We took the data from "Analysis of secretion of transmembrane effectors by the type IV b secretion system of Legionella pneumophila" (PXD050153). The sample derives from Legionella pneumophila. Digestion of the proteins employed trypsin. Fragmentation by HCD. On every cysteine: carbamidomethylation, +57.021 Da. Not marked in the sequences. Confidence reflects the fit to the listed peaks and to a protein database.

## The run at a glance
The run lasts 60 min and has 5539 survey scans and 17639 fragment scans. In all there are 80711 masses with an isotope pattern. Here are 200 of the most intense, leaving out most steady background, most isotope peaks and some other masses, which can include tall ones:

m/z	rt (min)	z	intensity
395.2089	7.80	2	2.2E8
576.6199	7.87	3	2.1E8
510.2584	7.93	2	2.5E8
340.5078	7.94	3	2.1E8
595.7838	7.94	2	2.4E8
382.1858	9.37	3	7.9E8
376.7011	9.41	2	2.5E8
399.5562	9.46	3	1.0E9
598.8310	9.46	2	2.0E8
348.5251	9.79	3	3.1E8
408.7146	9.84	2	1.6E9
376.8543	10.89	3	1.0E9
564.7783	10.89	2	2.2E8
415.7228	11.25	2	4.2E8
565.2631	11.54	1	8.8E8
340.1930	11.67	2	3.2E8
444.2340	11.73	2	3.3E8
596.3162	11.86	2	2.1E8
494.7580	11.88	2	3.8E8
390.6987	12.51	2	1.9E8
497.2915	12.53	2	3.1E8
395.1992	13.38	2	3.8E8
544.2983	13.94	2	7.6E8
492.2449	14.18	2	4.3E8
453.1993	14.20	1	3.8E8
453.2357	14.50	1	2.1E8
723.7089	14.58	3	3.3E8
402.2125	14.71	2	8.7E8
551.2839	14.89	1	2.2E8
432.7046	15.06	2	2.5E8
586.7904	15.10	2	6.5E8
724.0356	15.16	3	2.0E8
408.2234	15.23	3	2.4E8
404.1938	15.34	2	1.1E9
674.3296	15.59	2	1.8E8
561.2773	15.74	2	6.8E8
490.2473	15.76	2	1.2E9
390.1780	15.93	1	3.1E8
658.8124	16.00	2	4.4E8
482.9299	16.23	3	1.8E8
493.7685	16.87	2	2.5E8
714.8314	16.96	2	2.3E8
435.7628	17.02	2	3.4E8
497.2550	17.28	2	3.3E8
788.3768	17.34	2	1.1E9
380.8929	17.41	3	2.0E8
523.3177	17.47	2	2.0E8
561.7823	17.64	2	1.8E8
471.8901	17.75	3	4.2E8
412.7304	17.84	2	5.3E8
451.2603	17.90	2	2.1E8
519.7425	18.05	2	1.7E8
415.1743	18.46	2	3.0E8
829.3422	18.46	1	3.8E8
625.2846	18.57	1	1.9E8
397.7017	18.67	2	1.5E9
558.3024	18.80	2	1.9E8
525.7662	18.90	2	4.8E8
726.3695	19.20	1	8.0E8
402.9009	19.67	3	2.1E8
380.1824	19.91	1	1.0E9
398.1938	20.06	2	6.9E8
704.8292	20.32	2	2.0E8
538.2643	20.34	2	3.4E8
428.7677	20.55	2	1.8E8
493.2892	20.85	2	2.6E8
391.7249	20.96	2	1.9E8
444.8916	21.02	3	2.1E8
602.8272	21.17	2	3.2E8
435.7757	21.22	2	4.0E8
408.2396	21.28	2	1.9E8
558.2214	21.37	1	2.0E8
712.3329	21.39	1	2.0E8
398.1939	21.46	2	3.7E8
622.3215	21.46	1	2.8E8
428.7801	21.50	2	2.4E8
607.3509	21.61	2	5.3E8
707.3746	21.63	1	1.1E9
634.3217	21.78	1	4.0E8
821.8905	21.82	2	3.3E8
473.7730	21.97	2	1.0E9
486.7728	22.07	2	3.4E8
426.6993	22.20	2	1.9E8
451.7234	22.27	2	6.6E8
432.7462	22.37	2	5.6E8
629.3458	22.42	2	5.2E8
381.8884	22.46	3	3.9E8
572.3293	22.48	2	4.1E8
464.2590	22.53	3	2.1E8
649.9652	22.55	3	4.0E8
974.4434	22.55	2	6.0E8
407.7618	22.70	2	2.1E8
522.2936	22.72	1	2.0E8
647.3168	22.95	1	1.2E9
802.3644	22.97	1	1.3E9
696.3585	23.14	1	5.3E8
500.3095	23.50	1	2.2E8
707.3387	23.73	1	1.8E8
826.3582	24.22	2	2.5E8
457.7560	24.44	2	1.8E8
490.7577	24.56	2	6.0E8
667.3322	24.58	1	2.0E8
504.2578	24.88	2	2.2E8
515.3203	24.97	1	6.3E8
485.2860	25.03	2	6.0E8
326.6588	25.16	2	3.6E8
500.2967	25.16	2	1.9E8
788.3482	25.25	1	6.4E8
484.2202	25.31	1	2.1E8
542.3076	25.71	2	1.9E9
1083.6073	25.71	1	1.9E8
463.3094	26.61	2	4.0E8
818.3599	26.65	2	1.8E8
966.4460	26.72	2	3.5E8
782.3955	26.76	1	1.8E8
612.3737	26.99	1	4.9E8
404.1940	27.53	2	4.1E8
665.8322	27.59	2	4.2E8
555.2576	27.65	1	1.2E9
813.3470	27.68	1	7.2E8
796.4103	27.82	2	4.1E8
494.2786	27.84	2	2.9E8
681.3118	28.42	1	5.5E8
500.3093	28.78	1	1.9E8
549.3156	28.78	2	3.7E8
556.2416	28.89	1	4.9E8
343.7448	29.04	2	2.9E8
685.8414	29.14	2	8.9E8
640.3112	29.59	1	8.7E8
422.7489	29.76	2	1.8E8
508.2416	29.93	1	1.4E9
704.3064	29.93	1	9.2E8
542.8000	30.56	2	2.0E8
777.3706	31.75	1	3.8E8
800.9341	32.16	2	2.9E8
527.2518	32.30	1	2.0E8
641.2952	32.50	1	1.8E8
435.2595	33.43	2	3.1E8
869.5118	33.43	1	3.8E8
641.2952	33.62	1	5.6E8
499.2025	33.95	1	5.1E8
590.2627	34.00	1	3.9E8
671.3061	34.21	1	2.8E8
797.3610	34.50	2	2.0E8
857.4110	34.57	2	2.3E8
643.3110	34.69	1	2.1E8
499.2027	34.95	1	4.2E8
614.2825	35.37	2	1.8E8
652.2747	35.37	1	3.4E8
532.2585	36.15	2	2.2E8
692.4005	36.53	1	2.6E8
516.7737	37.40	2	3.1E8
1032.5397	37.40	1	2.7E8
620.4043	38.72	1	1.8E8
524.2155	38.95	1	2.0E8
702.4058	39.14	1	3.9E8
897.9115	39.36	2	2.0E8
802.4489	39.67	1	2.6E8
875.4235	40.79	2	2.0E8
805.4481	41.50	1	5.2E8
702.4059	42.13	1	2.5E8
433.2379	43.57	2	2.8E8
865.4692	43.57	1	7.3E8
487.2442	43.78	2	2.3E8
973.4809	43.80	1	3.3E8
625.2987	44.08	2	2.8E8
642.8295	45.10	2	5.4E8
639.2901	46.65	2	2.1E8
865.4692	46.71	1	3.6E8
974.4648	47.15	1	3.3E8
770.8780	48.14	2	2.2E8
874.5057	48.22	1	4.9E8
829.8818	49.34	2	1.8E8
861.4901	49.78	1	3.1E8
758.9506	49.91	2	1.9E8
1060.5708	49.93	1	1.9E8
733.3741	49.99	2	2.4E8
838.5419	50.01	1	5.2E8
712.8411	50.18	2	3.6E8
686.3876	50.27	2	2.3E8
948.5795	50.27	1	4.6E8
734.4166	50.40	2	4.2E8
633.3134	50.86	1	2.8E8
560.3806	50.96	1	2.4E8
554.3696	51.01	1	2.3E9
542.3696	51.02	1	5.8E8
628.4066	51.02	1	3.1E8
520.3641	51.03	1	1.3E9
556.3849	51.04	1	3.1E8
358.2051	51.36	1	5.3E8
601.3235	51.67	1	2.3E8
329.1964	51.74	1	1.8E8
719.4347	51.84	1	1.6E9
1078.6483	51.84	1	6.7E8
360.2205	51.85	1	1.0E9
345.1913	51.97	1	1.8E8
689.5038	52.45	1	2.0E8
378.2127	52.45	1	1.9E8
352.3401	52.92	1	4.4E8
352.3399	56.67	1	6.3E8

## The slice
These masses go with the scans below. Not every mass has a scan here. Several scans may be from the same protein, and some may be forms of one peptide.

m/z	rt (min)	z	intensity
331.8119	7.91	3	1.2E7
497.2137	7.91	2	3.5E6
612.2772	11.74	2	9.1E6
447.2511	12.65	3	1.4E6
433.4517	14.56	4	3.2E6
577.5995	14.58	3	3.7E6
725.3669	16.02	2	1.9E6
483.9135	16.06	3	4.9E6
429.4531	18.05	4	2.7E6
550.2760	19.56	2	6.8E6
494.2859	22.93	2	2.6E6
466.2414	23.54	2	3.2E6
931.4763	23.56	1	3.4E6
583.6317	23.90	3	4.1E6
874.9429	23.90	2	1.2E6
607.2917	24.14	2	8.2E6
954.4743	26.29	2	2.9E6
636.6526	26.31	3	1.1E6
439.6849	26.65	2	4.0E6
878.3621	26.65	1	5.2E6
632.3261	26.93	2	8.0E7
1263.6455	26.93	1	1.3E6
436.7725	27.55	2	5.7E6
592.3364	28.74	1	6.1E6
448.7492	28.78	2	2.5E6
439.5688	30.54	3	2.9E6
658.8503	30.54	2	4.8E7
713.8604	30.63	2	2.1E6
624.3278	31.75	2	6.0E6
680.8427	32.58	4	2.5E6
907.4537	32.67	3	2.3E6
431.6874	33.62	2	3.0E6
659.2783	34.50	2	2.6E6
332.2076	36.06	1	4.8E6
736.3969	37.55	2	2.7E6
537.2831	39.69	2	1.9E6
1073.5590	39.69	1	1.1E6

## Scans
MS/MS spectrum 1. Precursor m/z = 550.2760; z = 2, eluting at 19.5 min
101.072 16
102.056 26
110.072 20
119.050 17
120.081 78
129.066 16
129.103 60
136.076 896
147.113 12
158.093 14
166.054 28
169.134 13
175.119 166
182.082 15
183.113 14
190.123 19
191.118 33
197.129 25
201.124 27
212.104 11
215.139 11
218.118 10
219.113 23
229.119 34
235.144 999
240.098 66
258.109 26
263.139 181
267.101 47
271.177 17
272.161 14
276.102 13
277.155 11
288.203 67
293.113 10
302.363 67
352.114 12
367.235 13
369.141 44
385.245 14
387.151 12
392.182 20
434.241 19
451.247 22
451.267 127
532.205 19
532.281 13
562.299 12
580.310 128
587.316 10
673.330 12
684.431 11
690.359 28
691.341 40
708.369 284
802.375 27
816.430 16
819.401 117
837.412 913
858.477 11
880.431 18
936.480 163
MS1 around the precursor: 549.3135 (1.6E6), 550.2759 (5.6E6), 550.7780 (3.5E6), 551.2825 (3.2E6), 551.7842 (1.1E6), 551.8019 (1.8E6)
ID: YVEQEYLR
Match confidence: confident, 99%
From: Lpg1803 family Dot/Icm T4SS effector (JBJ86_07930, A0A133X5K9)
Fragment matches: 101.07 Imm-Q, 102.06 Imm-E, 136.08 Imm-Y, 158.09 y1-NH3, 175.12 y1, 201.12 internal VE-CO, 229.12 internal VE, 235.14 a2, 240.10 internal EQ-H2O, 258.11 internal EQ, 263.14 b2, 271.18 y2-NH3, 277.16 internal YL, 288.20 y2, 293.11 internal EY, 369.14 internal EQE-H2O, 387.15 internal EQE, 392.18 b3, 434.24 y3-NH3, 451.27 y3, 562.30 y4-H2O, 580.31 y4, 690.36 y5-H2O, 691.34 y5-NH3, 708.37 y5, 819.40 y6-H2O, 837.41 y6, 936.48 y7

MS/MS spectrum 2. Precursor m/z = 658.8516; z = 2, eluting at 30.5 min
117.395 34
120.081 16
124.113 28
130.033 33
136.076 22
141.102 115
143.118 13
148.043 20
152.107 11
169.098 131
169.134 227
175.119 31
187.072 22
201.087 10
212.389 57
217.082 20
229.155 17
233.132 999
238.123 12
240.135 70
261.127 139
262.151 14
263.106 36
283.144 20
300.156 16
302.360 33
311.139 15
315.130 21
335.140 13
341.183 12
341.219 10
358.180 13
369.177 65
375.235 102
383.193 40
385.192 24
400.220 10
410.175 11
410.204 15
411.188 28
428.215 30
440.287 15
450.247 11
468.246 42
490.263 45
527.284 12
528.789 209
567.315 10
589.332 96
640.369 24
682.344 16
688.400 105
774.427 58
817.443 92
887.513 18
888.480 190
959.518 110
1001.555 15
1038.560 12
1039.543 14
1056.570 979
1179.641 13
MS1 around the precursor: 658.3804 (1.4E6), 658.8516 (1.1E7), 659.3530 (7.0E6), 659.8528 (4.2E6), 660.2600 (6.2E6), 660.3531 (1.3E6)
ID: M[+15.9949]IPAAEVVDLSR
Match confidence: confident, 99%
From: Cytochrome bd-I ubiquinol oxidase subunit CydA (JBJ86_12405, A0AAN5PJI9)
Fragment matches: 141.10 internal PA-CO, 169.10 internal PA, 175.12 y1, 201.09 internal AE, 233.13 a2, 240.14 internal PAA, 261.13 b2, 262.15 y2, 300.16 internal AEV, 358.18 b3, 369.18 internal PAAE, 375.24 y3, 400.22 y7-H2O++, 468.25 internal PAAEV, 490.26 y4, 528.79 y10++, 567.32 internal PAAEVV, 589.33 y5, 688.40 y6, 817.44 y7, 888.48 y8, 959.52 y9, 1038.56 y10-H2O, 1039.54 y10-NH3, 1056.57 y10

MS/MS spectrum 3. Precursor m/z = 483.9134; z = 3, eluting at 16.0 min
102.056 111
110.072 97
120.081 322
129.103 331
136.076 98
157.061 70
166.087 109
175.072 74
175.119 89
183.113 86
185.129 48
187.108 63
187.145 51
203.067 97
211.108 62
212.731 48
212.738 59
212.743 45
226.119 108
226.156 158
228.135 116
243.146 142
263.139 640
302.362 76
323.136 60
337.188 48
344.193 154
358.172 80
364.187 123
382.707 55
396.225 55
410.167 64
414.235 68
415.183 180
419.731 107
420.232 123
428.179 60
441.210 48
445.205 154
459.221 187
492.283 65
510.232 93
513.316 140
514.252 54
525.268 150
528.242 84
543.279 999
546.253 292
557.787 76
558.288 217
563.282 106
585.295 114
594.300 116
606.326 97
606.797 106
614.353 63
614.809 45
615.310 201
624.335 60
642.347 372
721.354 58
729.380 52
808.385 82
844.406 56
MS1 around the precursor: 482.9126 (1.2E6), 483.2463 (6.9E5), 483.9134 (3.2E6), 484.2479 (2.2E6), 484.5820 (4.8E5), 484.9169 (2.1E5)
ID: KPSTEVSDNKTPF
Match confidence: confident, 99%
From: Lpg1803 family Dot/Icm T4SS effector (JBJ86_07930, A0A133X5K9)
Fragment matches: 102.06 Imm-E, 120.08 Imm-F, 166.09 y1, 175.07 internal SD-CO, 187.11 internal VS, 203.07 internal SD, 226.16 b2, 243.15 internal NK, 263.14 y2, 344.19 internal NKT, 358.17 internal DNK, 364.19 y3, 396.23 b4-H2O, 414.24 b4, 415.18 internal PSTE, 445.21 internal SDNK, 459.22 internal DNKT, 492.28 y4, 514.25 internal PSTEV, 525.27 b5-H2O, 543.28 b5, 585.30 b11-H2O++, 594.30 b11++, 606.33 y5, 614.35 a6, 624.34 b6-H2O, 642.35 b6, 721.35 y6, 729.38 b7, 808.39 y7, 844.41 b8

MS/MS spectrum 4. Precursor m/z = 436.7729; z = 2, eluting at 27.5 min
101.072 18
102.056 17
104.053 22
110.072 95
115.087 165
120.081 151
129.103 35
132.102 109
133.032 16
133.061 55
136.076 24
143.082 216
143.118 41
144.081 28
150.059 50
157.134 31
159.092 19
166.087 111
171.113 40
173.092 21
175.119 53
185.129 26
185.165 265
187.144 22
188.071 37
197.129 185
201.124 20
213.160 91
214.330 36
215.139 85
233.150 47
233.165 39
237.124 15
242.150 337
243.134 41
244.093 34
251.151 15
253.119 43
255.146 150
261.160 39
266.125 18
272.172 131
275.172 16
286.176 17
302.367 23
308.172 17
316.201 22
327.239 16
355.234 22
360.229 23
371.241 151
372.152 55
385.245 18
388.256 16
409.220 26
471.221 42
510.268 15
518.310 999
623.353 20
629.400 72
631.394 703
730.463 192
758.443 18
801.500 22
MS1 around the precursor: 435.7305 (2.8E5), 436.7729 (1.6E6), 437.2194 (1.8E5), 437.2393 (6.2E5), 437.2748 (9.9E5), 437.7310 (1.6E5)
ID: AAVIFVPR
Match confidence: confident, 99%
From: Lpg1803 family Dot/Icm T4SS effector (JBJ86_07930, A0A133X5K9)
Fragment matches: 115.09 a2, 120.08 Imm-F, 143.08 b2, 143.12 internal AV-CO, 171.11 internal AV, 175.12 y1, 185.17 internal VI-CO, 197.13 internal VP, 213.16 internal VI, 233.17 internal IF-CO, 242.15 b3, 255.15 y2-NH3, 261.16 internal IF, 272.17 y2, 316.20 y5++, 327.24 a4, 355.23 b4, 360.23 internal VIF, 371.24 y3, 518.31 y4, 631.39 y5, 730.46 y6, 801.50 y7

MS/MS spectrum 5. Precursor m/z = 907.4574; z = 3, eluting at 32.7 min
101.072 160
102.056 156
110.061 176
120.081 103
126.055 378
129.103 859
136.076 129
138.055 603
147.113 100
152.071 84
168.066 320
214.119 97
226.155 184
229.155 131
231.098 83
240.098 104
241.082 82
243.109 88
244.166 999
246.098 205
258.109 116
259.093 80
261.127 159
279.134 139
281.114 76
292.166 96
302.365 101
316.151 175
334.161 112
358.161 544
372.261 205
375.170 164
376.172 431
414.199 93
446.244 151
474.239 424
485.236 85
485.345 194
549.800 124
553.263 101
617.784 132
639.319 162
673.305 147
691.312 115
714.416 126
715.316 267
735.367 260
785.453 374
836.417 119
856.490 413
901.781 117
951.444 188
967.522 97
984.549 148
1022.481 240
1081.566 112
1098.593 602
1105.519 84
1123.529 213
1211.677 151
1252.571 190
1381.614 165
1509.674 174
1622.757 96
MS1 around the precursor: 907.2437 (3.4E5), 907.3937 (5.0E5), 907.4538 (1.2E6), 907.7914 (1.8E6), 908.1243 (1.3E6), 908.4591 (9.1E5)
ID: KYTENVTDATEEQINQAANDLKPK
Match confidence: confident, 99%
From: Cytochrome bd-I ubiquinol oxidase subunit CydA (JBJ86_12405, A0AAN5PJI9)
Fragment matches: 101.07 Imm-Q, 102.06 Imm-E, 129.10 y1-H2O, 136.08 Imm-Y, 147.11 y1, 214.12 internal NV, 226.16 y2-H2O, 231.10 internal TE, 240.10 internal EQ-H2O, 241.08 internal EE-H2O, 243.11 internal NQ, 244.17 y2, 258.11 internal EQ, 259.09 internal EE, 292.17 b2, 316.15 internal VTD, 372.26 y3, 414.20 internal ANDL, 485.24 internal EQIN, 485.35 y4, 549.80 y10++, 553.26 b10-H2O++, 617.78 b11-H2O++, 691.31 b12++, 714.42 y6, 735.37 b6, 785.45 y7, 836.42 b7, 856.49 y8, 901.78 precursor-NH3+++, 951.44 b8, 967.52 y9-NH3, 984.55 y9, 1022.48 b9, 1081.57 y10-NH3, 1098.59 y10, 1105.52 b10-H2O, 1123.53 b10, 1211.68 y11, 1252.57 b11, 1381.61 b12, 1509.67 b13, 1622.76 b14

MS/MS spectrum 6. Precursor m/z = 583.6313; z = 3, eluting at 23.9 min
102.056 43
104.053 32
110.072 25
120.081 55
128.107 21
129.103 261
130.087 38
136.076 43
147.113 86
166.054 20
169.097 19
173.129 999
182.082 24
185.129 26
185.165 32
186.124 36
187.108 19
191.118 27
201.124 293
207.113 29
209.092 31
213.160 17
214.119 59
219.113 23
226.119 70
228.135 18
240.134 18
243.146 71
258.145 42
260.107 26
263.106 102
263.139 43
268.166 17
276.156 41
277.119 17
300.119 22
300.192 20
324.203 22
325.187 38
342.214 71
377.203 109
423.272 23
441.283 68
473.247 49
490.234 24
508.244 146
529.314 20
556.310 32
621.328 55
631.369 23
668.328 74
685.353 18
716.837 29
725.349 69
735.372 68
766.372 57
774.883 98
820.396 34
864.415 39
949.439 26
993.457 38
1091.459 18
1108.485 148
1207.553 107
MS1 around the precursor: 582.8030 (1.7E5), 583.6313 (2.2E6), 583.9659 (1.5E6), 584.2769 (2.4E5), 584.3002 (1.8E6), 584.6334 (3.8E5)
ID: SLVNKVDEENIMTEK
Match confidence: confident, 99%
From: Lpg1803 family Dot/Icm T4SS effector (JBJ86_07930, A0A133X5K9)
Fragment matches: 102.06 Imm-E, 104.05 Imm-M, 129.10 y1-H2O, 130.09 y1-NH3, 147.11 y1, 173.13 a2, 185.17 internal LV-CO, 186.12 internal VN-CO, 201.12 b2, 213.16 internal LV, 214.12 internal VN, 228.14 internal NI, 243.15 internal NK, 258.15 y2-H2O, 276.16 y2, 300.19 b3, 342.21 internal VNK, 377.20 y3, 441.28 internal VNKV, 490.23 y4-H2O, 508.24 y4, 621.33 y5, 668.33 y11++, 716.84 y12-NH3++, 725.35 y12++, 735.37 y6, 766.37 y13-NH3++, 774.88 y13++, 864.42 y7, 993.46 y8, 1091.46 y9-NH3, 1108.49 y9, 1207.55 y10

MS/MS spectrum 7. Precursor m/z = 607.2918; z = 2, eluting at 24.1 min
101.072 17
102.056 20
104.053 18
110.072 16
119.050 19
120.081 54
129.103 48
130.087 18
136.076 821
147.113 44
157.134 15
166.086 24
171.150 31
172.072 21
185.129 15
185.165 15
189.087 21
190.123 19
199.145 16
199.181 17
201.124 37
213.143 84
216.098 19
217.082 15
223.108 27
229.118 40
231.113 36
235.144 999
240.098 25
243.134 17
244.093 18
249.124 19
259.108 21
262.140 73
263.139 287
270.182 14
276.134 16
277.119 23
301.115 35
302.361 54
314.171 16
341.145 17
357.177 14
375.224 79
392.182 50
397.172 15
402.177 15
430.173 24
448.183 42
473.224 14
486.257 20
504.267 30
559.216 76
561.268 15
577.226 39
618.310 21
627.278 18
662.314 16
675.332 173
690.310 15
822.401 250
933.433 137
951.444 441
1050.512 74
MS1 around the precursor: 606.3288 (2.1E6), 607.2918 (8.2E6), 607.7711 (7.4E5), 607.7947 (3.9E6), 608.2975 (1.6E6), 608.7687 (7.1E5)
ID: YVEFGNEIDK
Match confidence: confident, 99%
From: Lpg1803 family Dot/Icm T4SS effector (JBJ86_07930, A0A133X5K9)
Fragment matches: 102.06 Imm-E, 120.08 Imm-F, 129.10 y1-H2O, 130.09 y1-NH3, 136.08 Imm-Y, 147.11 y1, 172.07 internal GN, 201.12 internal VE-CO, 216.10 internal NE-CO, 229.12 internal VE, 235.14 a2, 243.13 internal EI, 244.09 internal NE, 249.12 internal EF-CO, 259.11 internal EF-H2O, 262.14 y2, 263.14 b2, 277.12 internal EF, 301.12 internal GNE, 357.18 internal NEI, 375.22 y3, 392.18 b3, 448.18 internal EFGN, 486.26 y4-H2O, 504.27 y4, 618.31 y5, 675.33 y6, 822.40 y7, 933.43 y8-H2O, 951.44 y8, 1050.51 y9

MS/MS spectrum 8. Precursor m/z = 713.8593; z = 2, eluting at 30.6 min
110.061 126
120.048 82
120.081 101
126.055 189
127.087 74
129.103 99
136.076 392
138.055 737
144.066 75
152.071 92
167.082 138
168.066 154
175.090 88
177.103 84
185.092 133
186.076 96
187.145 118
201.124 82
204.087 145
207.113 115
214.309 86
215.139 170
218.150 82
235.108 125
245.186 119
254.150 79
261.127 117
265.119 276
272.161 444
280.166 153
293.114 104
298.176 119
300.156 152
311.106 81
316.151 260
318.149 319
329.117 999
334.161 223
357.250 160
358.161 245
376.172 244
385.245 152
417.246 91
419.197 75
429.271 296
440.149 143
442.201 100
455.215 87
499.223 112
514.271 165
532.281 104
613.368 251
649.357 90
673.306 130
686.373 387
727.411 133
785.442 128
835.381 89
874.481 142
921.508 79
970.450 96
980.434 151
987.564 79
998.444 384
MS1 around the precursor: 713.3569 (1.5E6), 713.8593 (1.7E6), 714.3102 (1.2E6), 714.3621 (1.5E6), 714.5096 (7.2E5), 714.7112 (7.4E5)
ID: YEM[+15.9949]LFNPVAQAK
Match confidence: fairly confident, 90%
From: Cytochrome bd-I ubiquinol oxidase subunit CydA (JBJ86_12405, A0AAN5PJI9)
Fragment matches: 120.08 Imm-F, 129.10 y1-H2O, 136.08 Imm-Y, 201.12 y2-NH3, 218.15 y2, 265.12 a2, 293.11 b2, 417.25 y4, 440.15 b3, 613.37 y6, 727.41 y7, 874.48 y8, 987.56 y9

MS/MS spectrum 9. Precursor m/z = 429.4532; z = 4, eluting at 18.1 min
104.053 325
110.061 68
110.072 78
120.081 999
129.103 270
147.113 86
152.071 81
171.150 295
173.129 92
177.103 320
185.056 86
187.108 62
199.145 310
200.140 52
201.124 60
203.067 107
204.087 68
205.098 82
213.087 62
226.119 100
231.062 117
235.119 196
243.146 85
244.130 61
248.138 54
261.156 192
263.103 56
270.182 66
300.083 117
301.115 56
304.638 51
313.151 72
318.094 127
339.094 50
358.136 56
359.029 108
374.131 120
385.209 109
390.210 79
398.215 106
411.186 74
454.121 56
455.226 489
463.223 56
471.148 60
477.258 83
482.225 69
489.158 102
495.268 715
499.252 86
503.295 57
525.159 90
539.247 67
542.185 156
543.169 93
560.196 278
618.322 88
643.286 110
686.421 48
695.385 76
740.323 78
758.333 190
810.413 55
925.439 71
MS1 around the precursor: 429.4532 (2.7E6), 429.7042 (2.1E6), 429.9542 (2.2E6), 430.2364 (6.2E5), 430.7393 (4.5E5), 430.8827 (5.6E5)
ID: KNPDMGFDDSIPHNK
Match confidence: confident, 99%
From: Lpg1803 family Dot/Icm T4SS effector (JBJ86_07930, A0A133X5K9)
Fragment matches: 104.05 Imm-M, 110.07 Imm-H, 120.08 Imm-F, 129.10 y1-H2O, 147.11 y1, 173.13 internal SI-CO, 177.10 internal GF-CO, 185.06 internal DS-H2O, 201.12 internal SI, 203.07 internal DS, 205.10 internal GF, 213.09 internal PD, 226.12 b2-NH3, 231.06 internal DD, 235.12 internal PH, 243.15 b2, 244.13 y2-NH3, 248.14 y4++, 261.16 y2, 263.10 internal FD, 300.08 internal DDS-H2O, 318.09 internal DDS, 398.22 y3, 455.23 b4, 463.22 y8++, 477.26 y4-H2O, 495.27 y4, 643.29 b6, 695.39 y6, 810.41 y7, 925.44 y8

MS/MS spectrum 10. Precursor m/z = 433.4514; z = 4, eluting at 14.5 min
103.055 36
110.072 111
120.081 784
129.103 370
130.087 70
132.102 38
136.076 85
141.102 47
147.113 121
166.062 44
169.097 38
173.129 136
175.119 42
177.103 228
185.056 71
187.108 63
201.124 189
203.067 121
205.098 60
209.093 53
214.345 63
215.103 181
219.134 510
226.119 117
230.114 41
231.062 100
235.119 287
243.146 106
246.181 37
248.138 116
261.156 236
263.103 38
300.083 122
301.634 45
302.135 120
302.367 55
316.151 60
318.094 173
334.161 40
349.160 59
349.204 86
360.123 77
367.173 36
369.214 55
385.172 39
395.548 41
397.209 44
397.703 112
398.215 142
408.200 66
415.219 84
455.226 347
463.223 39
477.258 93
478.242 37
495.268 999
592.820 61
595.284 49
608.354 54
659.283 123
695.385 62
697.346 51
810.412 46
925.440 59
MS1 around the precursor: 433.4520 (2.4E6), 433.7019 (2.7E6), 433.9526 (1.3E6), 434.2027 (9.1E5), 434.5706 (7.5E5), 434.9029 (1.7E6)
Against scan 9, the neutral mass is about 15.99 Da heavier. Recurring here: scan 9's y2, y3, y4, y4++, y6, y7, y8 and y8++. Moved by the same mass: that scan's b6 to 659.28.
ID: KNPDM[+15.9949]GFDDSIPHNK
Match confidence: confident, 99%
From: Lpg1803 family Dot/Icm T4SS effector (JBJ86_07930, A0A133X5K9)
Fragment matches: 110.07 Imm-H, 120.08 Imm-F, 129.10 y1-H2O, 130.09 y1-NH3, 147.11 y1, 173.13 internal SI-CO, 177.10 internal GF-CO, 185.06 internal DS-H2O, 201.12 internal SI, 203.07 internal DS, 205.10 internal GF, 226.12 b2-NH3, 231.06 internal DD, 235.12 internal PH, 243.15 b2, 248.14 y4++, 261.16 y2, 263.10 internal FD, 300.08 internal DDS-H2O, 301.63 b5++, 316.15 internal DSI, 318.09 internal DDS, 349.16 internal PHN, 360.12 internal PDM[+15.9949], 398.22 y3, 455.23 b4, 463.22 y8++, 477.26 y4-H2O, 478.24 y4-NH3, 495.27 y4, 595.28 b6-CH4SO, 608.35 y5, 659.28 b6, 695.39 y6, 810.41 y7, 925.44 y8

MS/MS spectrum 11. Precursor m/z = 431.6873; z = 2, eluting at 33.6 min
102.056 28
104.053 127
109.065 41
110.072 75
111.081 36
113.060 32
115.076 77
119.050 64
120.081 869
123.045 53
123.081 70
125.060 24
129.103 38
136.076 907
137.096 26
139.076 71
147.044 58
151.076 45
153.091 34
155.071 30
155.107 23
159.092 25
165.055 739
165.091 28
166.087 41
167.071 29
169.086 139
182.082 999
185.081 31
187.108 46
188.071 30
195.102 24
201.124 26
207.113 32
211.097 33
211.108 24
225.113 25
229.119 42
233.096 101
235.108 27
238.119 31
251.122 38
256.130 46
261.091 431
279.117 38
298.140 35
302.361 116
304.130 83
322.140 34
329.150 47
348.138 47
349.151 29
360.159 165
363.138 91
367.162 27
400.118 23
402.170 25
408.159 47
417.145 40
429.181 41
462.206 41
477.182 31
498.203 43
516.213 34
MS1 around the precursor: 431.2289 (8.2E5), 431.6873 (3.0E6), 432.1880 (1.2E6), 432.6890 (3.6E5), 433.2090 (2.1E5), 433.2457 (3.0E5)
ID: MEVSSFY
Match confidence: leaning, 80%
From: Cytochrome bd-I ubiquinol oxidase subunit CydA (JBJ86_12405, A0AAN5PJI9), if the peptide is right
Fragment matches: 102.06 Imm-E, 104.05 Imm-M, 120.08 Imm-F, 136.08 Imm-Y, 182.08 y1, 187.11 internal VS, 201.12 internal EV-CO, 207.11 internal SF-CO, 211.11 internal EV-H2O, 229.12 internal EV, 233.10 a2, 235.11 internal SF, 261.09 b2, 304.13 internal SSF-H2O, 322.14 internal SSF, 329.15 y2, 360.16 b3, 429.18 b4-H2O, 516.21 b5-H2O

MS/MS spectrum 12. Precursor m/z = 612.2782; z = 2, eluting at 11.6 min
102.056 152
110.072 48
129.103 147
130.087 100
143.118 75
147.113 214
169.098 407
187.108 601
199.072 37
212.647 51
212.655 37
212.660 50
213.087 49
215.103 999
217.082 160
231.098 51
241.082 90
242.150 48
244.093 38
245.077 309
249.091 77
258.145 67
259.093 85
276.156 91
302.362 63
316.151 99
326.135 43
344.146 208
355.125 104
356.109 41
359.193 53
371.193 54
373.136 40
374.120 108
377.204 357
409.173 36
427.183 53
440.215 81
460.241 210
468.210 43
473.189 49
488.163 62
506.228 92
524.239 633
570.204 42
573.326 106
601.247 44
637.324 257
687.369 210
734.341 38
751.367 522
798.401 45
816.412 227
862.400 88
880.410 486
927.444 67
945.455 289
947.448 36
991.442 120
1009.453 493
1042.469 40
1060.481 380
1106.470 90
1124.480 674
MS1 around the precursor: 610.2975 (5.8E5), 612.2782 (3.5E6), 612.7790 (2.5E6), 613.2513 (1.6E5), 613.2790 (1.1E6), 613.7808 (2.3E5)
Relative to scan 6, this peptide measures about 525.33 Da lighter. Recurring here: scan 6's y1, y2 and y3.
ID: VDEENIM[+15.9949]TEK
Match confidence: confident, 99%
From: Lpg1803 family Dot/Icm T4SS effector (JBJ86_07930, A0A133X5K9)
Fragment matches: 102.06 Imm-E, 129.10 y1-H2O, 130.09 y1-NH3, 147.11 y1, 187.11 a2, 213.09 internal TE-H2O, 215.10 b2, 217.08 internal DE-CO, 231.10 internal TE, 241.08 internal EE-H2O, 244.09 internal EN, 245.08 internal DE, 249.09 internal M[+15.9949]T, 258.15 y2-H2O, 259.09 internal EE, 276.16 y2, 316.15 a3, 326.14 b3-H2O, 344.15 b3, 355.13 internal EEN-H2O, 356.11 internal DEE-H2O, 359.19 y3-H2O, 373.14 internal EEN, 374.12 internal DEE, 377.20 y3, 460.24 y4-CH4SO, 473.19 b4, 488.16 internal DEEN, 506.23 y4-H2O, 524.24 y4, 570.20 b5-NH3, 573.33 y5-CH4SO, 637.32 y5, 687.37 y6-CH4SO, 734.34 y6-NH3, 751.37 y6, 816.41 y7-CH4SO, 862.40 y7-H2O, 880.41 y7, 945.46 y8-CH4SO, 991.44 y8-H2O, 1009.45 y8, 1060.48 y9-CH4SO, 1106.47 y9-H2O, 1124.48 y9

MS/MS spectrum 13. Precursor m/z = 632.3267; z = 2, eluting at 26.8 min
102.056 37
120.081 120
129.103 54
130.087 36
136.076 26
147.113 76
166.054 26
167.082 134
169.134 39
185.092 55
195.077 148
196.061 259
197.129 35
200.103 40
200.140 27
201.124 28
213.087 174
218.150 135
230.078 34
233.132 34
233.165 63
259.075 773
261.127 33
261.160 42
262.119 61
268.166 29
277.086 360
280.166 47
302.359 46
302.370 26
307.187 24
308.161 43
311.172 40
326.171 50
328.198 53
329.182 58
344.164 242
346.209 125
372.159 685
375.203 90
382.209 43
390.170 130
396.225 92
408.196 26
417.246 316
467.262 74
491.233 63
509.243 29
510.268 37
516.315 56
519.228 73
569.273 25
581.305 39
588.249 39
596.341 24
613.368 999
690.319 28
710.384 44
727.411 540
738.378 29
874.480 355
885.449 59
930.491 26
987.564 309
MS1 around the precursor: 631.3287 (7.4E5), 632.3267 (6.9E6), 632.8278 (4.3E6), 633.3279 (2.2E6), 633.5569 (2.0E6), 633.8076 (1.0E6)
Relative to scan 8, the neutral mass is about 163.07 Da lighter. Recurring here: scan 8's y2, y4, y6, y7, y8 and y9. Shifted by that mass: scan 8's b3 to 277.09 (b2 here).
ID: EM[+15.9949]LFNPVAQAK
Match confidence: confident, 99%
From: Cytochrome bd-I ubiquinol oxidase subunit CydA (JBJ86_12405, A0AAN5PJI9)
Fragment matches: 102.06 a1, 120.08 Imm-F, 129.10 y1-H2O, 130.09 y1-NH3, 147.11 y1, 169.13 internal PV-CO, 197.13 internal PV, 200.10 internal AQ, 200.14 y2-H2O, 201.12 y2-NH3, 213.09 b2-CH4SO, 218.15 y2, 233.13 internal M[+15.9949]L-CO, 233.17 internal LF-CO, 259.08 b2-H2O, 261.13 internal M[+15.9949]L, 261.16 internal LF, 262.12 internal FN, 268.17 internal PVA, 277.09 b2, 307.19 y6++, 311.17 internal NPV, 326.17 b3-CH4SO, 328.20 y3-H2O, 329.18 y3-NH3, 346.21 y3, 372.16 b3-H2O, 375.20 internal LFN, 382.21 internal NPVA, 390.17 b3, 396.23 internal PVAQ, 408.20 internal M[+15.9949]LF, 417.25 y4, 467.26 internal PVAQA, 516.32 y5, 519.23 b4-H2O, 596.34 y6-NH3, 613.37 y6, 710.38 y7-NH3, 727.41 y7, 874.48 y8, 987.56 y9

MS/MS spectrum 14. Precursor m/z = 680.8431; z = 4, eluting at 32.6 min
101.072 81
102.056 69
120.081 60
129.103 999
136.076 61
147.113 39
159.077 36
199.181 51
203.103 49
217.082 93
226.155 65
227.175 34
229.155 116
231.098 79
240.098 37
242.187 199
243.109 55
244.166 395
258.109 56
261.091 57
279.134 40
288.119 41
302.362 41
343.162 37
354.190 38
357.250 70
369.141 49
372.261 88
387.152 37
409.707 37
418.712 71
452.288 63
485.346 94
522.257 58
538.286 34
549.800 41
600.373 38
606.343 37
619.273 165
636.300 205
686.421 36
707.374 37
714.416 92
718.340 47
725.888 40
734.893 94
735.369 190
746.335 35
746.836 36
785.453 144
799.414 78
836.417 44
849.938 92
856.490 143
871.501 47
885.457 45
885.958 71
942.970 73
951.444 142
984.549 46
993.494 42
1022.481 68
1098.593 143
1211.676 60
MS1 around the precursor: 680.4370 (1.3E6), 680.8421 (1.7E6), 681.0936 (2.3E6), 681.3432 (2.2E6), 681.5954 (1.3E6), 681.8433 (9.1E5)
Same neutral mass as scan 5, at another charge and at about the same time. Recurring here: scan 5's y4, y6, y7, y8, y9, y10, y10++ and y11.
ID: KYTENVTDATEEQINQAANDLKPK
Match confidence: confident, 99%
From: Cytochrome bd-I ubiquinol oxidase subunit CydA (JBJ86_12405, A0AAN5PJI9)
Fragment matches: 101.07 Imm-Q, 102.06 Imm-E, 129.10 y1-H2O, 136.08 Imm-Y, 147.11 y1, 203.10 internal TE-CO, 217.08 internal TD, 226.16 y2-H2O, 231.10 internal TE, 240.10 internal EQ-H2O, 242.19 internal LK, 243.11 internal NQ, 244.17 y2, 258.11 internal EQ, 288.12 internal TDA, 343.16 internal ENV, 369.14 internal EEQ-H2O, 372.26 y3, 387.15 internal EEQ, 409.71 b7-H2O++, 418.71 b7++, 485.35 y4, 522.26 b4, 549.80 y10++, 600.37 y5, 606.34 y11++, 619.27 b5-NH3, 636.30 b5, 707.37 a6, 714.42 y6, 718.34 b6-NH3, 725.89 y13-H2O++, 734.89 y13++, 735.37 b6, 746.34 b13-H2O++, 746.84 b13-H2O++ M+1, 785.45 y7, 799.41 y14++, 836.42 b7, 849.94 y15++, 856.49 y8, 885.46 y16++, 885.96 y16++ M+1, 942.97 y17++, 951.44 b8, 984.55 y9, 993.49 y18++, 1022.48 b9, 1098.59 y10, 1211.68 y11

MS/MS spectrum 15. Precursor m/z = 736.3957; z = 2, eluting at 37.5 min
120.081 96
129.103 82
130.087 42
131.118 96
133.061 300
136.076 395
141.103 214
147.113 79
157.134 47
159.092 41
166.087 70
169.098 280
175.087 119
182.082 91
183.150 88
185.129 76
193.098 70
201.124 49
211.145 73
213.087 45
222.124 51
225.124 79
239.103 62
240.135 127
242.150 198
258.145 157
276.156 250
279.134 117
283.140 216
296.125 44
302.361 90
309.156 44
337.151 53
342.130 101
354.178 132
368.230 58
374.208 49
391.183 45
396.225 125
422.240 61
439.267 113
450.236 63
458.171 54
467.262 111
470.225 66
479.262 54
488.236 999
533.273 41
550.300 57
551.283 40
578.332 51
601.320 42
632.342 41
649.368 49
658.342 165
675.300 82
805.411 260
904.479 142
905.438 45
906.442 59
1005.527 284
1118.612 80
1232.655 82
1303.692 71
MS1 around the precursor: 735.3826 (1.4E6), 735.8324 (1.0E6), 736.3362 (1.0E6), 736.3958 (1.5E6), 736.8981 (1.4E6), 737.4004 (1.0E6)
ID: APANLTVFGIPDEK
Match confidence: tentative, 60%
Alternatives: APANLTVFGLPDEK, tentative, 40%
The I/L forms fit the peaks equally well.
From: Cytochrome bd-I ubiquinol oxidase subunit CydA (JBJ86_12405, A0AAN5PJI9)
Fragment matches, assuming the first: 120.08 Imm-F, 129.10 y1-H2O, 130.09 y1-NH3, 141.10 a2, 147.11 y1, 169.10 b2, 183.15 internal IP-CO, 201.12 internal TV, 211.15 internal IP, 213.09 internal PD, 222.12 b3-H2O, 240.14 b3, 258.15 y2-H2O, 276.16 y2, 283.14 internal PAN, 337.15 b4-NH3, 342.13 internal PDE, 354.18 b4, 391.18 y3, 396.23 internal PANL, 439.27 a5, 450.24 b5-NH3, 467.26 b5, 470.23 y4-H2O, 488.24 y4, 550.30 b6-H2O, 551.28 b6-NH3, 601.32 y5, 649.37 b7-H2O, 658.34 y6, 805.41 y7, 904.48 y8, 1005.53 y9, 1118.61 y10, 1232.66 y11, 1303.69 y12

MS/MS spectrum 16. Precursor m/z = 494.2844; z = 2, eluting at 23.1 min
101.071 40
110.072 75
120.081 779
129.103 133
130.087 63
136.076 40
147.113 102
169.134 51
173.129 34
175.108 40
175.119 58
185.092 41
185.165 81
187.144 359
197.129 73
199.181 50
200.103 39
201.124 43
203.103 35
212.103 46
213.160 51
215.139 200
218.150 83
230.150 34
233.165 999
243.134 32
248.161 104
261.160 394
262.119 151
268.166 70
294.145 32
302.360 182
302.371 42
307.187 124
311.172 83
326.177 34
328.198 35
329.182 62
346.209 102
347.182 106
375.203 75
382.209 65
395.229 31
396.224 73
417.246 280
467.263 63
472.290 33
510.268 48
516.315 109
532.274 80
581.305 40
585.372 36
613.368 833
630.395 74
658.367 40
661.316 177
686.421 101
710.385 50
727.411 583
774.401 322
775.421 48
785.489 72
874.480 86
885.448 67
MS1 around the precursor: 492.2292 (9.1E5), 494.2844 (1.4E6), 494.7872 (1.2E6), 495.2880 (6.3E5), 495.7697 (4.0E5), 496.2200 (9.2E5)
Relative to scan 13, the neutral mass is about 276.08 Da lighter. Shared peaks include that scan's y2, y3, y4, y5, y6, y6++, y7 and y8.
ID: LFNPVAQAK
Match confidence: confident, 99%
From: Cytochrome bd-I ubiquinol oxidase subunit CydA (JBJ86_12405, A0AAN5PJI9)
Fragment matches: 101.07 Imm-Q, 120.08 Imm-F, 129.10 y1-H2O, 130.09 y1-NH3, 147.11 y1, 169.13 internal PV-CO, 197.13 internal PV, 200.10 internal AQ, 201.12 y2-NH3, 212.10 internal NP, 218.15 y2, 233.17 a2, 261.16 b2, 262.12 internal FN, 268.17 internal PVA, 307.19 y6++, 311.17 internal NPV, 328.20 y3-H2O, 329.18 y3-NH3, 346.21 y3, 375.20 b3, 382.21 internal NPVA, 396.22 internal PVAQ, 417.25 y4, 467.26 internal PVAQA, 516.32 y5, 613.37 y6, 710.39 y7-NH3, 727.41 y7, 874.48 y8

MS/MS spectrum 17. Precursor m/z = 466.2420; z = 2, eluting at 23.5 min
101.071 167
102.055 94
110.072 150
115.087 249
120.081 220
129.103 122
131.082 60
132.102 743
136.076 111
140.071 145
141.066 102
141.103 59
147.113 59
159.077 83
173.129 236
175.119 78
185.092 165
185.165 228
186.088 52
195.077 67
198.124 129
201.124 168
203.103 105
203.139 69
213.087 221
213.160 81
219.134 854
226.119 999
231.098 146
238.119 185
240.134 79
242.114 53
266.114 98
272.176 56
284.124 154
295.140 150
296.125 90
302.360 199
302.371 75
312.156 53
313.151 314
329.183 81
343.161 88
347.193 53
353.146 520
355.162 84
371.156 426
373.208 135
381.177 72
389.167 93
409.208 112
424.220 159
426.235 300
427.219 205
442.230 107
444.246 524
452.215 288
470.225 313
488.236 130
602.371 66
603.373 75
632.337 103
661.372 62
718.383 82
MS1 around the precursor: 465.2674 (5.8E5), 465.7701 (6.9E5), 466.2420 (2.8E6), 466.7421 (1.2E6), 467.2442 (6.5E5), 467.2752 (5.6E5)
ID: ETASVPQSL
Match confidence: confident, 99%
From: Lpg1803 family Dot/Icm T4SS effector (JBJ86_07930, A0A133X5K9)
Fragment matches: 101.07 Imm-Q, 102.06 a1, 132.10 y1, 201.12 y2-H2O, 203.10 a2, 213.09 b2-H2O, 219.13 y2, 231.10 b2, 284.12 b3-H2O, 295.14 internal PQS-H2O, 313.15 internal PQS, 329.18 y3-H2O, 347.19 y3, 371.16 b4-H2O, 389.17 b4, 426.24 y4-H2O, 427.22 y4-NH3, 444.25 y4, 470.23 b5-H2O, 488.24 b5

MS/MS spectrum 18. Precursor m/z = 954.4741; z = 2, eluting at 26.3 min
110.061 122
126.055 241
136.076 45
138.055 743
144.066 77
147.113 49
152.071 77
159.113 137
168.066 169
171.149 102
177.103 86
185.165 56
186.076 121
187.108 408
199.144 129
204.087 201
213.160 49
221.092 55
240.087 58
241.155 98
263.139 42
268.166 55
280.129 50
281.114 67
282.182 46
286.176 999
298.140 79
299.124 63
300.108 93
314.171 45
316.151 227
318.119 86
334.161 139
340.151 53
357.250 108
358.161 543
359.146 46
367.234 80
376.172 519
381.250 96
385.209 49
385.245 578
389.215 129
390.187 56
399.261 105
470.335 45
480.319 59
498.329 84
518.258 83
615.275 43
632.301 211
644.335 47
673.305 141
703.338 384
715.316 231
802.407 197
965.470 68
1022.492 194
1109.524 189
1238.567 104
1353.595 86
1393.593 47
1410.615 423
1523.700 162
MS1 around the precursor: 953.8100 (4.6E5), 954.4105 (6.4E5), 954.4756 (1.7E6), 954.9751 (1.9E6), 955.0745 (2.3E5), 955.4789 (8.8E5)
ID: SVVVLGDESGYVANENQK
Match confidence: confident, 99%
From: Cytochrome bd-I ubiquinol oxidase subunit CydA (JBJ86_12405, A0AAN5PJI9)
Fragment matches: 136.08 Imm-Y, 147.11 y1, 159.11 a2, 171.15 internal VV-CO, 185.17 internal VL-CO, 187.11 b2, 199.14 internal VV, 213.16 internal VL, 221.09 internal GY, 263.14 internal YV, 268.17 b3-H2O, 286.18 b3, 357.25 a4, 367.23 b4-H2O, 385.21 internal VLGD, 385.25 b4, 389.22 y3, 470.34 a5, 480.32 b5-H2O, 498.33 b5, 518.26 y4, 615.28 y5-NH3, 632.30 y5, 703.34 y6, 802.41 y7, 965.47 y8, 1022.49 y9, 1109.52 y10, 1238.57 y11, 1353.60 y12, 1393.59 y13-NH3, 1410.62 y13, 1523.70 y14

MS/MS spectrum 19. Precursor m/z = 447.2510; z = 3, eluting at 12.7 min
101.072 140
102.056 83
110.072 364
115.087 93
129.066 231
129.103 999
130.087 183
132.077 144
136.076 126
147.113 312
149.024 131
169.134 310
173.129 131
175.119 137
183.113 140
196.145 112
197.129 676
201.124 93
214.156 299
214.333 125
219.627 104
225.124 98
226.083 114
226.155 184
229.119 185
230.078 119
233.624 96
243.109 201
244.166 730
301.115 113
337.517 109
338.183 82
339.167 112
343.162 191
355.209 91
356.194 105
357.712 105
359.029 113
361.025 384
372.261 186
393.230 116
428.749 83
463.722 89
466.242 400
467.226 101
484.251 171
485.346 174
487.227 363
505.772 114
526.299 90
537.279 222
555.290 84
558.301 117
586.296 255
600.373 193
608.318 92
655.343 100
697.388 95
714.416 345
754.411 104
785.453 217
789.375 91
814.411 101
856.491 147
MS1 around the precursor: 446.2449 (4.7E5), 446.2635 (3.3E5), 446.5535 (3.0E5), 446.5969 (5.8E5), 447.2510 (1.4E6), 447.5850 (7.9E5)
Relative to scan 14, the neutral mass is about 1380.61 Da lighter. The peaks in common include that scan's y1, y2, y3, y4, y5, y6, y7 and y8.
ID: QINQAANDLKPK
Match confidence: confident, 99%
From: Cytochrome bd-I ubiquinol oxidase subunit CydA (JBJ86_12405, A0AAN5PJI9)
Fragment matches: 101.07 a1, 129.10 y1-H2O, 130.09 y1-NH3, 147.11 y1, 214.16 a2, 225.12 b2-NH3, 226.16 y2-H2O, 244.17 y2, 301.12 internal AND, 338.18 b3-H2O, 339.17 b3-NH3, 343.16 internal NDL, 356.19 b3, 357.71 y6++, 372.26 y3, 393.23 y7++, 428.75 y8++, 466.24 b4-H2O, 467.23 b4-NH3, 484.25 b4, 485.35 y4, 537.28 b5-H2O, 555.29 b5, 600.37 y5, 608.32 b6-H2O, 697.39 y6-NH3, 714.42 y6, 785.45 y7, 856.49 y8

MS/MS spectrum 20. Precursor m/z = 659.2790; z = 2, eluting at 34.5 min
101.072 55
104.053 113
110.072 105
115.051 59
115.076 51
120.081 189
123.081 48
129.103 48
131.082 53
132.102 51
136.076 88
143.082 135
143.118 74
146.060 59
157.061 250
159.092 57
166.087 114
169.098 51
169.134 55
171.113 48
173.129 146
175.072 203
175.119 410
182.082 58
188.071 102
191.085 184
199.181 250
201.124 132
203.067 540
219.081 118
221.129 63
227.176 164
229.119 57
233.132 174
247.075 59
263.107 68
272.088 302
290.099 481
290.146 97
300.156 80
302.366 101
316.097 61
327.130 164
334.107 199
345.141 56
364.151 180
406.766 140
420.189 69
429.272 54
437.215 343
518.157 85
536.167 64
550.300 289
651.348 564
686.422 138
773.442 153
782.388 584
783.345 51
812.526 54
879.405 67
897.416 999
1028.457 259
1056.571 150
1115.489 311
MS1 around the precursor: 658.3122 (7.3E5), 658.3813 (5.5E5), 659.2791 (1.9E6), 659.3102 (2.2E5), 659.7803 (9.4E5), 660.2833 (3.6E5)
ID: SDSMDMTIFDR
Match confidence: confident, 99%
From: Lpg1803 family Dot/Icm T4SS effector (JBJ86_07930, A0A133X5K9)
Fragment matches: 104.05 Imm-M, 120.08 Imm-F, 175.07 a2, 175.12 y1, 191.09 internal SM-CO, 203.07 b2, 219.08 internal SM, 247.08 internal MD, 272.09 b3-H2O, 290.10 b3, 290.15 y2, 316.10 internal DSM-H2O, 334.11 internal DSM, 420.19 y3-NH3, 437.22 y3, 518.16 b5-H2O, 536.17 b5, 550.30 y4, 651.35 y5, 782.39 y6, 879.41 y7-H2O, 897.42 y7, 1028.46 y8, 1115.49 y9

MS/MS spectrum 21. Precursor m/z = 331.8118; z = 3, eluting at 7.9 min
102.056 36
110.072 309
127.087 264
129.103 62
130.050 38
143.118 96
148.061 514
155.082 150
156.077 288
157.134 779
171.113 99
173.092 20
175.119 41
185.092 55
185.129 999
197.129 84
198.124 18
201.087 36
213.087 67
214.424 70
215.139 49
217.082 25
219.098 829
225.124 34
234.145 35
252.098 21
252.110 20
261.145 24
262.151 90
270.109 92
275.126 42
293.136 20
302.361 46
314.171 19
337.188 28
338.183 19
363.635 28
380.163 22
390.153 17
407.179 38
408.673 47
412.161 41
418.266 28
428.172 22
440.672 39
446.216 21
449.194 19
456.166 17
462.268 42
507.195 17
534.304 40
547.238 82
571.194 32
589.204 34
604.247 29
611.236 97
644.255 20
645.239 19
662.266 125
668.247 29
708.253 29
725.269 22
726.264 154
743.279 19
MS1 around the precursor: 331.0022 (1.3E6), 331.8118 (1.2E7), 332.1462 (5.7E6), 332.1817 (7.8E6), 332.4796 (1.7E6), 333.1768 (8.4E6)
ID: LGPDGM[+15.9949]NHH
Match confidence: confident, 99%
From: Cytochrome bd-I ubiquinol oxidase subunit CydA (JBJ86_12405, A0AAN5PJI9)
Fragment matches: 110.07 Imm-H, 143.12 a2, 156.08 y1, 171.11 b2, 275.13 y2-H2O, 293.14 y2, 363.64 y6++, 380.16 y7-CH4SO++, 390.15 y3-NH3, 407.18 y3, 408.67 y8-CH4SO++, 412.16 y7++, 440.67 y8++, 547.24 y5-CH4SO, 611.24 y5, 662.27 y6-CH4SO, 708.25 y6-H2O, 726.26 y6

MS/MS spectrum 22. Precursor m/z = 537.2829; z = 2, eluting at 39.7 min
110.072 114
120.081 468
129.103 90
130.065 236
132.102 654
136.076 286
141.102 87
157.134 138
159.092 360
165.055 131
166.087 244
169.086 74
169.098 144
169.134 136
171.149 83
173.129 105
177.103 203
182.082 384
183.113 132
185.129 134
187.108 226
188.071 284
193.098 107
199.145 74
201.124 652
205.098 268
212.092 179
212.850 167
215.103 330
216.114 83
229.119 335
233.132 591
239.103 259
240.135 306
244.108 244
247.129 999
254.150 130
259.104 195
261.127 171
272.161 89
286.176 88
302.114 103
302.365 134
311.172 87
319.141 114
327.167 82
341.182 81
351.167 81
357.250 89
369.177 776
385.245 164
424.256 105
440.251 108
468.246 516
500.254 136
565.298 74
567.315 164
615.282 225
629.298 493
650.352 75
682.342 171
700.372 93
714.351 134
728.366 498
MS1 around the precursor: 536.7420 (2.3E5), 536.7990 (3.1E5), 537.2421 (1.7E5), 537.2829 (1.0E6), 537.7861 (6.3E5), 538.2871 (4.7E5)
Relative to scan 2, the neutral mass is about 243.14 Da lighter. Shared peaks include scan 2's b2. Moved by the same mass: that scan's y3 to 132.10 (y1 here), y4 to 247.13 (y2 here).
ID: M[+15.9949]IPAAEVVDL
Match confidence: confident, 99%
From: Cytochrome bd-I ubiquinol oxidase subunit CydA (JBJ86_12405, A0AAN5PJI9)
Fragment matches: 132.10 y1, 229.12 y2-H2O, 233.13 a2, 240.14 internal PAA, 247.13 y2, 261.13 b2, 369.18 internal PAAE, 468.25 internal PAAEV, 500.25 b5, 565.30 b6-CH4SO, 567.32 internal PAAEVV, 629.30 b6, 700.37 a7, 728.37 b7

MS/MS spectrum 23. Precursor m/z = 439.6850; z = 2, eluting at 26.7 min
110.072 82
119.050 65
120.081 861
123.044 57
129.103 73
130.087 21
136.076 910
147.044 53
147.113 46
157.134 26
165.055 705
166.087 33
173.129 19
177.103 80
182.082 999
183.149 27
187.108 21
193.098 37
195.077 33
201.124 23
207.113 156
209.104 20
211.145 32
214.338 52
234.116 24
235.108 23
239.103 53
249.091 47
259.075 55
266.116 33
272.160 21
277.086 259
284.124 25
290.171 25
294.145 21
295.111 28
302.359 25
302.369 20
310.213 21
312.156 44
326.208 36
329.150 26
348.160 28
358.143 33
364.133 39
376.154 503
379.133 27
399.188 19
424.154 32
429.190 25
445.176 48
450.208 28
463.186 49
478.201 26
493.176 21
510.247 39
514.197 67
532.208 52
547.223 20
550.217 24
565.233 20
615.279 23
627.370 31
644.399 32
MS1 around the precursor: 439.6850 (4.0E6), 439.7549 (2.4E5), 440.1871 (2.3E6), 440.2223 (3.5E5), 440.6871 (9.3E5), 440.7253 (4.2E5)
ID: M[+15.9949]EVSSFY
Match confidence: confident, 98%
From: Cytochrome bd-I ubiquinol oxidase subunit CydA (JBJ86_12405, A0AAN5PJI9)
Fragment matches: 120.08 Imm-F, 136.08 Imm-Y, 182.08 y1, 187.11 internal VS, 207.11 internal SF-CO, 235.11 internal SF, 249.09 a2, 259.08 b2-H2O, 277.09 b2, 312.16 b3-CH4SO, 329.15 y2, 348.16 a3, 358.14 b3-H2O, 376.15 b3, 399.19 b4-CH4SO, 445.18 b4-H2O, 463.19 b4, 532.21 b5-H2O, 550.22 b5

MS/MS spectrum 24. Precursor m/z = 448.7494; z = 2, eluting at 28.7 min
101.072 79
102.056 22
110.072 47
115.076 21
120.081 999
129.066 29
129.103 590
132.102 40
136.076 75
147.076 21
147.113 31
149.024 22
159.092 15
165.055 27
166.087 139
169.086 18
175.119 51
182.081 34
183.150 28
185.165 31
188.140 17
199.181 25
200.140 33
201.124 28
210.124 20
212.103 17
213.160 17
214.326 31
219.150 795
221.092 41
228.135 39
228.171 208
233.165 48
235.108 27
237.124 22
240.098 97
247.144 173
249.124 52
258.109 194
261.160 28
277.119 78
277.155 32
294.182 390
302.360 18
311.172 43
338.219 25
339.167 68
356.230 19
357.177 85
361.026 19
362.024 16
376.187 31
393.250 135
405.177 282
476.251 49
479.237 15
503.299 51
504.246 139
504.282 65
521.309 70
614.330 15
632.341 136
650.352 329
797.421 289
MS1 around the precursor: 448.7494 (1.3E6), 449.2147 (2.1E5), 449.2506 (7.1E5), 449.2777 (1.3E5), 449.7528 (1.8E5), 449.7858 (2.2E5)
ID: VFEQVKF
Match confidence: confident, 99%
From: Lpg1803 family Dot/Icm T4SS effector (JBJ86_07930, A0A133X5K9)
Fragment matches: 101.07 Imm-Q, 102.06 Imm-E, 120.08 Imm-F, 166.09 y1, 200.14 internal QV-CO, 219.15 a2, 228.14 internal QV, 228.17 internal VK, 240.10 internal EQ-H2O, 247.14 b2, 249.12 internal FE-CO, 258.11 internal EQ, 261.16 y4++, 277.12 internal FE, 277.16 y2-NH3, 294.18 y2, 339.17 internal EQV-H2O, 356.23 internal QVK, 357.18 internal EQV, 376.19 b3, 393.25 y3, 405.18 internal FEQ, 476.25 a4, 503.30 y4-H2O, 504.25 b4, 504.28 y4-NH3, 521.31 y4, 632.34 y5-H2O, 650.35 y5, 797.42 y6

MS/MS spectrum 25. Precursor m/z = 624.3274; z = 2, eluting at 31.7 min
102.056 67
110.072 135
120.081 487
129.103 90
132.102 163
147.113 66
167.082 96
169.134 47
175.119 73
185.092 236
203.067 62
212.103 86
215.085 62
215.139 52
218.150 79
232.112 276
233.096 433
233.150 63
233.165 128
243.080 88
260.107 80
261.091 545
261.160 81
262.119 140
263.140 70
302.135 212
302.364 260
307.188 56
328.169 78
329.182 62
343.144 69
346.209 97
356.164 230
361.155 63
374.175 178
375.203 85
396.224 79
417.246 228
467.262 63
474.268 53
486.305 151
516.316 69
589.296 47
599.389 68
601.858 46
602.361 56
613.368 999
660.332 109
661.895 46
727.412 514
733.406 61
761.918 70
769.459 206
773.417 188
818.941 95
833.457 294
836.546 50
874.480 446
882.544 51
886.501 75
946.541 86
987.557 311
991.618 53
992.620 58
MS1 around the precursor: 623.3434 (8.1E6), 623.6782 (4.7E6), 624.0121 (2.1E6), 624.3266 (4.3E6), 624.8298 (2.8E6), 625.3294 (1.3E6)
Against scan 13, this peptide measures about 16.00 Da lighter. Recurring here: that scan's y3, y4, y5, y6, y6++, y7, y8 and y9. Shifted by that mass: that scan's b2 to 261.09, b3 to 374.18.
ID: EMLFNPVAQAK
Match confidence: confident, 99%
From: Cytochrome bd-I ubiquinol oxidase subunit CydA (JBJ86_12405, A0AAN5PJI9)
Fragment matches: 102.06 a1, 120.08 Imm-F, 129.10 y1-H2O, 147.11 y1, 212.10 internal NP, 218.15 y2, 233.10 a2, 233.17 internal LF-CO, 243.08 b2-H2O, 261.09 b2, 261.16 internal LF, 262.12 internal FN, 307.19 y6++, 329.18 y3-NH3, 346.21 y3, 356.16 b3-H2O, 374.18 b3, 375.20 internal LFN, 396.22 internal PVAQ, 417.25 y4, 467.26 internal PVAQA, 516.32 y5, 613.37 y6, 727.41 y7, 874.48 y8, 987.56 y9

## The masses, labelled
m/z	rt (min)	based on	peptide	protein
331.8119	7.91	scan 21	LGPDGM[+15.9949]NHH	Cytochrome bd-I ubiquinol oxidase subunit CydA (A0AAN5PJI9)
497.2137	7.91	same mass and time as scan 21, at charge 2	LGPDGM[+15.9949]NHH	Cytochrome bd-I ubiquinol oxidase subunit CydA (A0AAN5PJI9)
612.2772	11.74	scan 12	VDEENIM[+15.9949]TEK	Lpg1803 family Dot/Icm T4SS effector (A0A133X5K9)
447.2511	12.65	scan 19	QINQAANDLKPK	Cytochrome bd-I ubiquinol oxidase subunit CydA (A0AAN5PJI9)
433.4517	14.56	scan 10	KNPDM[+15.9949]GFDDSIPHNK	Lpg1803 family Dot/Icm T4SS effector (A0A133X5K9)
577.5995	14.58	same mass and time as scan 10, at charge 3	KNPDM[+15.9949]GFDDSIPHNK	Lpg1803 family Dot/Icm T4SS effector (A0A133X5K9)
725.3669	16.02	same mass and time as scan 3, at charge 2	KPSTEVSDNKTPF	Lpg1803 family Dot/Icm T4SS effector (A0A133X5K9)
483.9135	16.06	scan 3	KPSTEVSDNKTPF	Lpg1803 family Dot/Icm T4SS effector (A0A133X5K9)
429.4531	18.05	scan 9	KNPDMGFDDSIPHNK	Lpg1803 family Dot/Icm T4SS effector (A0A133X5K9)
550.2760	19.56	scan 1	YVEQEYLR	Lpg1803 family Dot/Icm T4SS effector (A0A133X5K9)
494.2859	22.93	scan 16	LFNPVAQAK	Cytochrome bd-I ubiquinol oxidase subunit CydA (A0AAN5PJI9)
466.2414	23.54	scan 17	ETASVPQSL	Lpg1803 family Dot/Icm T4SS effector (A0A133X5K9)
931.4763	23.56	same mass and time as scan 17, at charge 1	ETASVPQSL	Lpg1803 family Dot/Icm T4SS effector (A0A133X5K9)
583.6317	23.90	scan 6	SLVNKVDEENIMTEK	Lpg1803 family Dot/Icm T4SS effector (A0A133X5K9)
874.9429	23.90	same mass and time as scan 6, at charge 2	SLVNKVDEENIMTEK	Lpg1803 family Dot/Icm T4SS effector (A0A133X5K9)
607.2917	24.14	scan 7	YVEFGNEIDK	Lpg1803 family Dot/Icm T4SS effector (A0A133X5K9)
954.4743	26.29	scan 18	SVVVLGDESGYVANENQK	Cytochrome bd-I ubiquinol oxidase subunit CydA (A0AAN5PJI9)
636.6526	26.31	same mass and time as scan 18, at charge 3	SVVVLGDESGYVANENQK	Cytochrome bd-I ubiquinol oxidase subunit CydA (A0AAN5PJI9)
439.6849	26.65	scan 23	M[+15.9949]EVSSFY	Cytochrome bd-I ubiquinol oxidase subunit CydA (A0AAN5PJI9)
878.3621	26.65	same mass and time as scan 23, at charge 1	M[+15.9949]EVSSFY	Cytochrome bd-I ubiquinol oxidase subunit CydA (A0AAN5PJI9)
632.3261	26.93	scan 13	EM[+15.9949]LFNPVAQAK	Cytochrome bd-I ubiquinol oxidase subunit CydA (A0AAN5PJI9)
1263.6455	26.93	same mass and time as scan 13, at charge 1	EM[+15.9949]LFNPVAQAK	Cytochrome bd-I ubiquinol oxidase subunit CydA (A0AAN5PJI9)
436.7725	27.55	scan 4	AAVIFVPR	Lpg1803 family Dot/Icm T4SS effector (A0A133X5K9)
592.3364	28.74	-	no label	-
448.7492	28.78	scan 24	VFEQVKF	Lpg1803 family Dot/Icm T4SS effector (A0A133X5K9)
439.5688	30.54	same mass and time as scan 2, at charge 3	M[+15.9949]IPAAEVVDLSR	Cytochrome bd-I ubiquinol oxidase subunit CydA (A0AAN5PJI9)
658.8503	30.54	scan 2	M[+15.9949]IPAAEVVDLSR	Cytochrome bd-I ubiquinol oxidase subunit CydA (A0AAN5PJI9)
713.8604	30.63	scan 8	YEM[+15.9949]LFNPVAQAK	Cytochrome bd-I ubiquinol oxidase subunit CydA (A0AAN5PJI9)
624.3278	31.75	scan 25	EMLFNPVAQAK	Cytochrome bd-I ubiquinol oxidase subunit CydA (A0AAN5PJI9)
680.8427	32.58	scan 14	KYTENVTDATEEQINQAANDLKPK	Cytochrome bd-I ubiquinol oxidase subunit CydA (A0AAN5PJI9)
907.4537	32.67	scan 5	KYTENVTDATEEQINQAANDLKPK	Cytochrome bd-I ubiquinol oxidase subunit CydA (A0AAN5PJI9)
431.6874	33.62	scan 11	MEVSSFY (uncertain)	Cytochrome bd-I ubiquinol oxidase subunit CydA (A0AAN5PJI9), if the peptide is right
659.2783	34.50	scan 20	SDSMDMTIFDR	Lpg1803 family Dot/Icm T4SS effector (A0A133X5K9)
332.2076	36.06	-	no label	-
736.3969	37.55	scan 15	APANLTVFGIPDEK (I or L uncertain)	Cytochrome bd-I ubiquinol oxidase subunit CydA (A0AAN5PJI9)
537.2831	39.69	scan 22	M[+15.9949]IPAAEVVDL	Cytochrome bd-I ubiquinol oxidase subunit CydA (A0AAN5PJI9)
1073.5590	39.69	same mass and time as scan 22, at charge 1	M[+15.9949]IPAAEVVDL	Cytochrome bd-I ubiquinol oxidase subunit CydA (A0AAN5PJI9)

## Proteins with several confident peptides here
- Scans 1, 3, 4, 6, 7, 9, 10, 12, 17, 20 and 24: 10 peptides of Lpg1803 family Dot/Icm T4SS effector (JBJ86_07930, A0A133X5K9). These scans cover residues 65-90, 159-173, 185-194, 243-279 and 294-301 of its 311 residues.
- Scans 2, 5, 8, 13, 14, 15, 16, 18, 19, 21, 22, 23 and 25: 11 peptides of Cytochrome bd-I ubiquinol oxidase subunit CydA (JBJ86_12405, A0AAN5PJI9). These scans cover residues 1-12, 169-186, 236-253, 268-281, 362-385 and 502-510 of its 510 residues. Scan 11 may belong here too.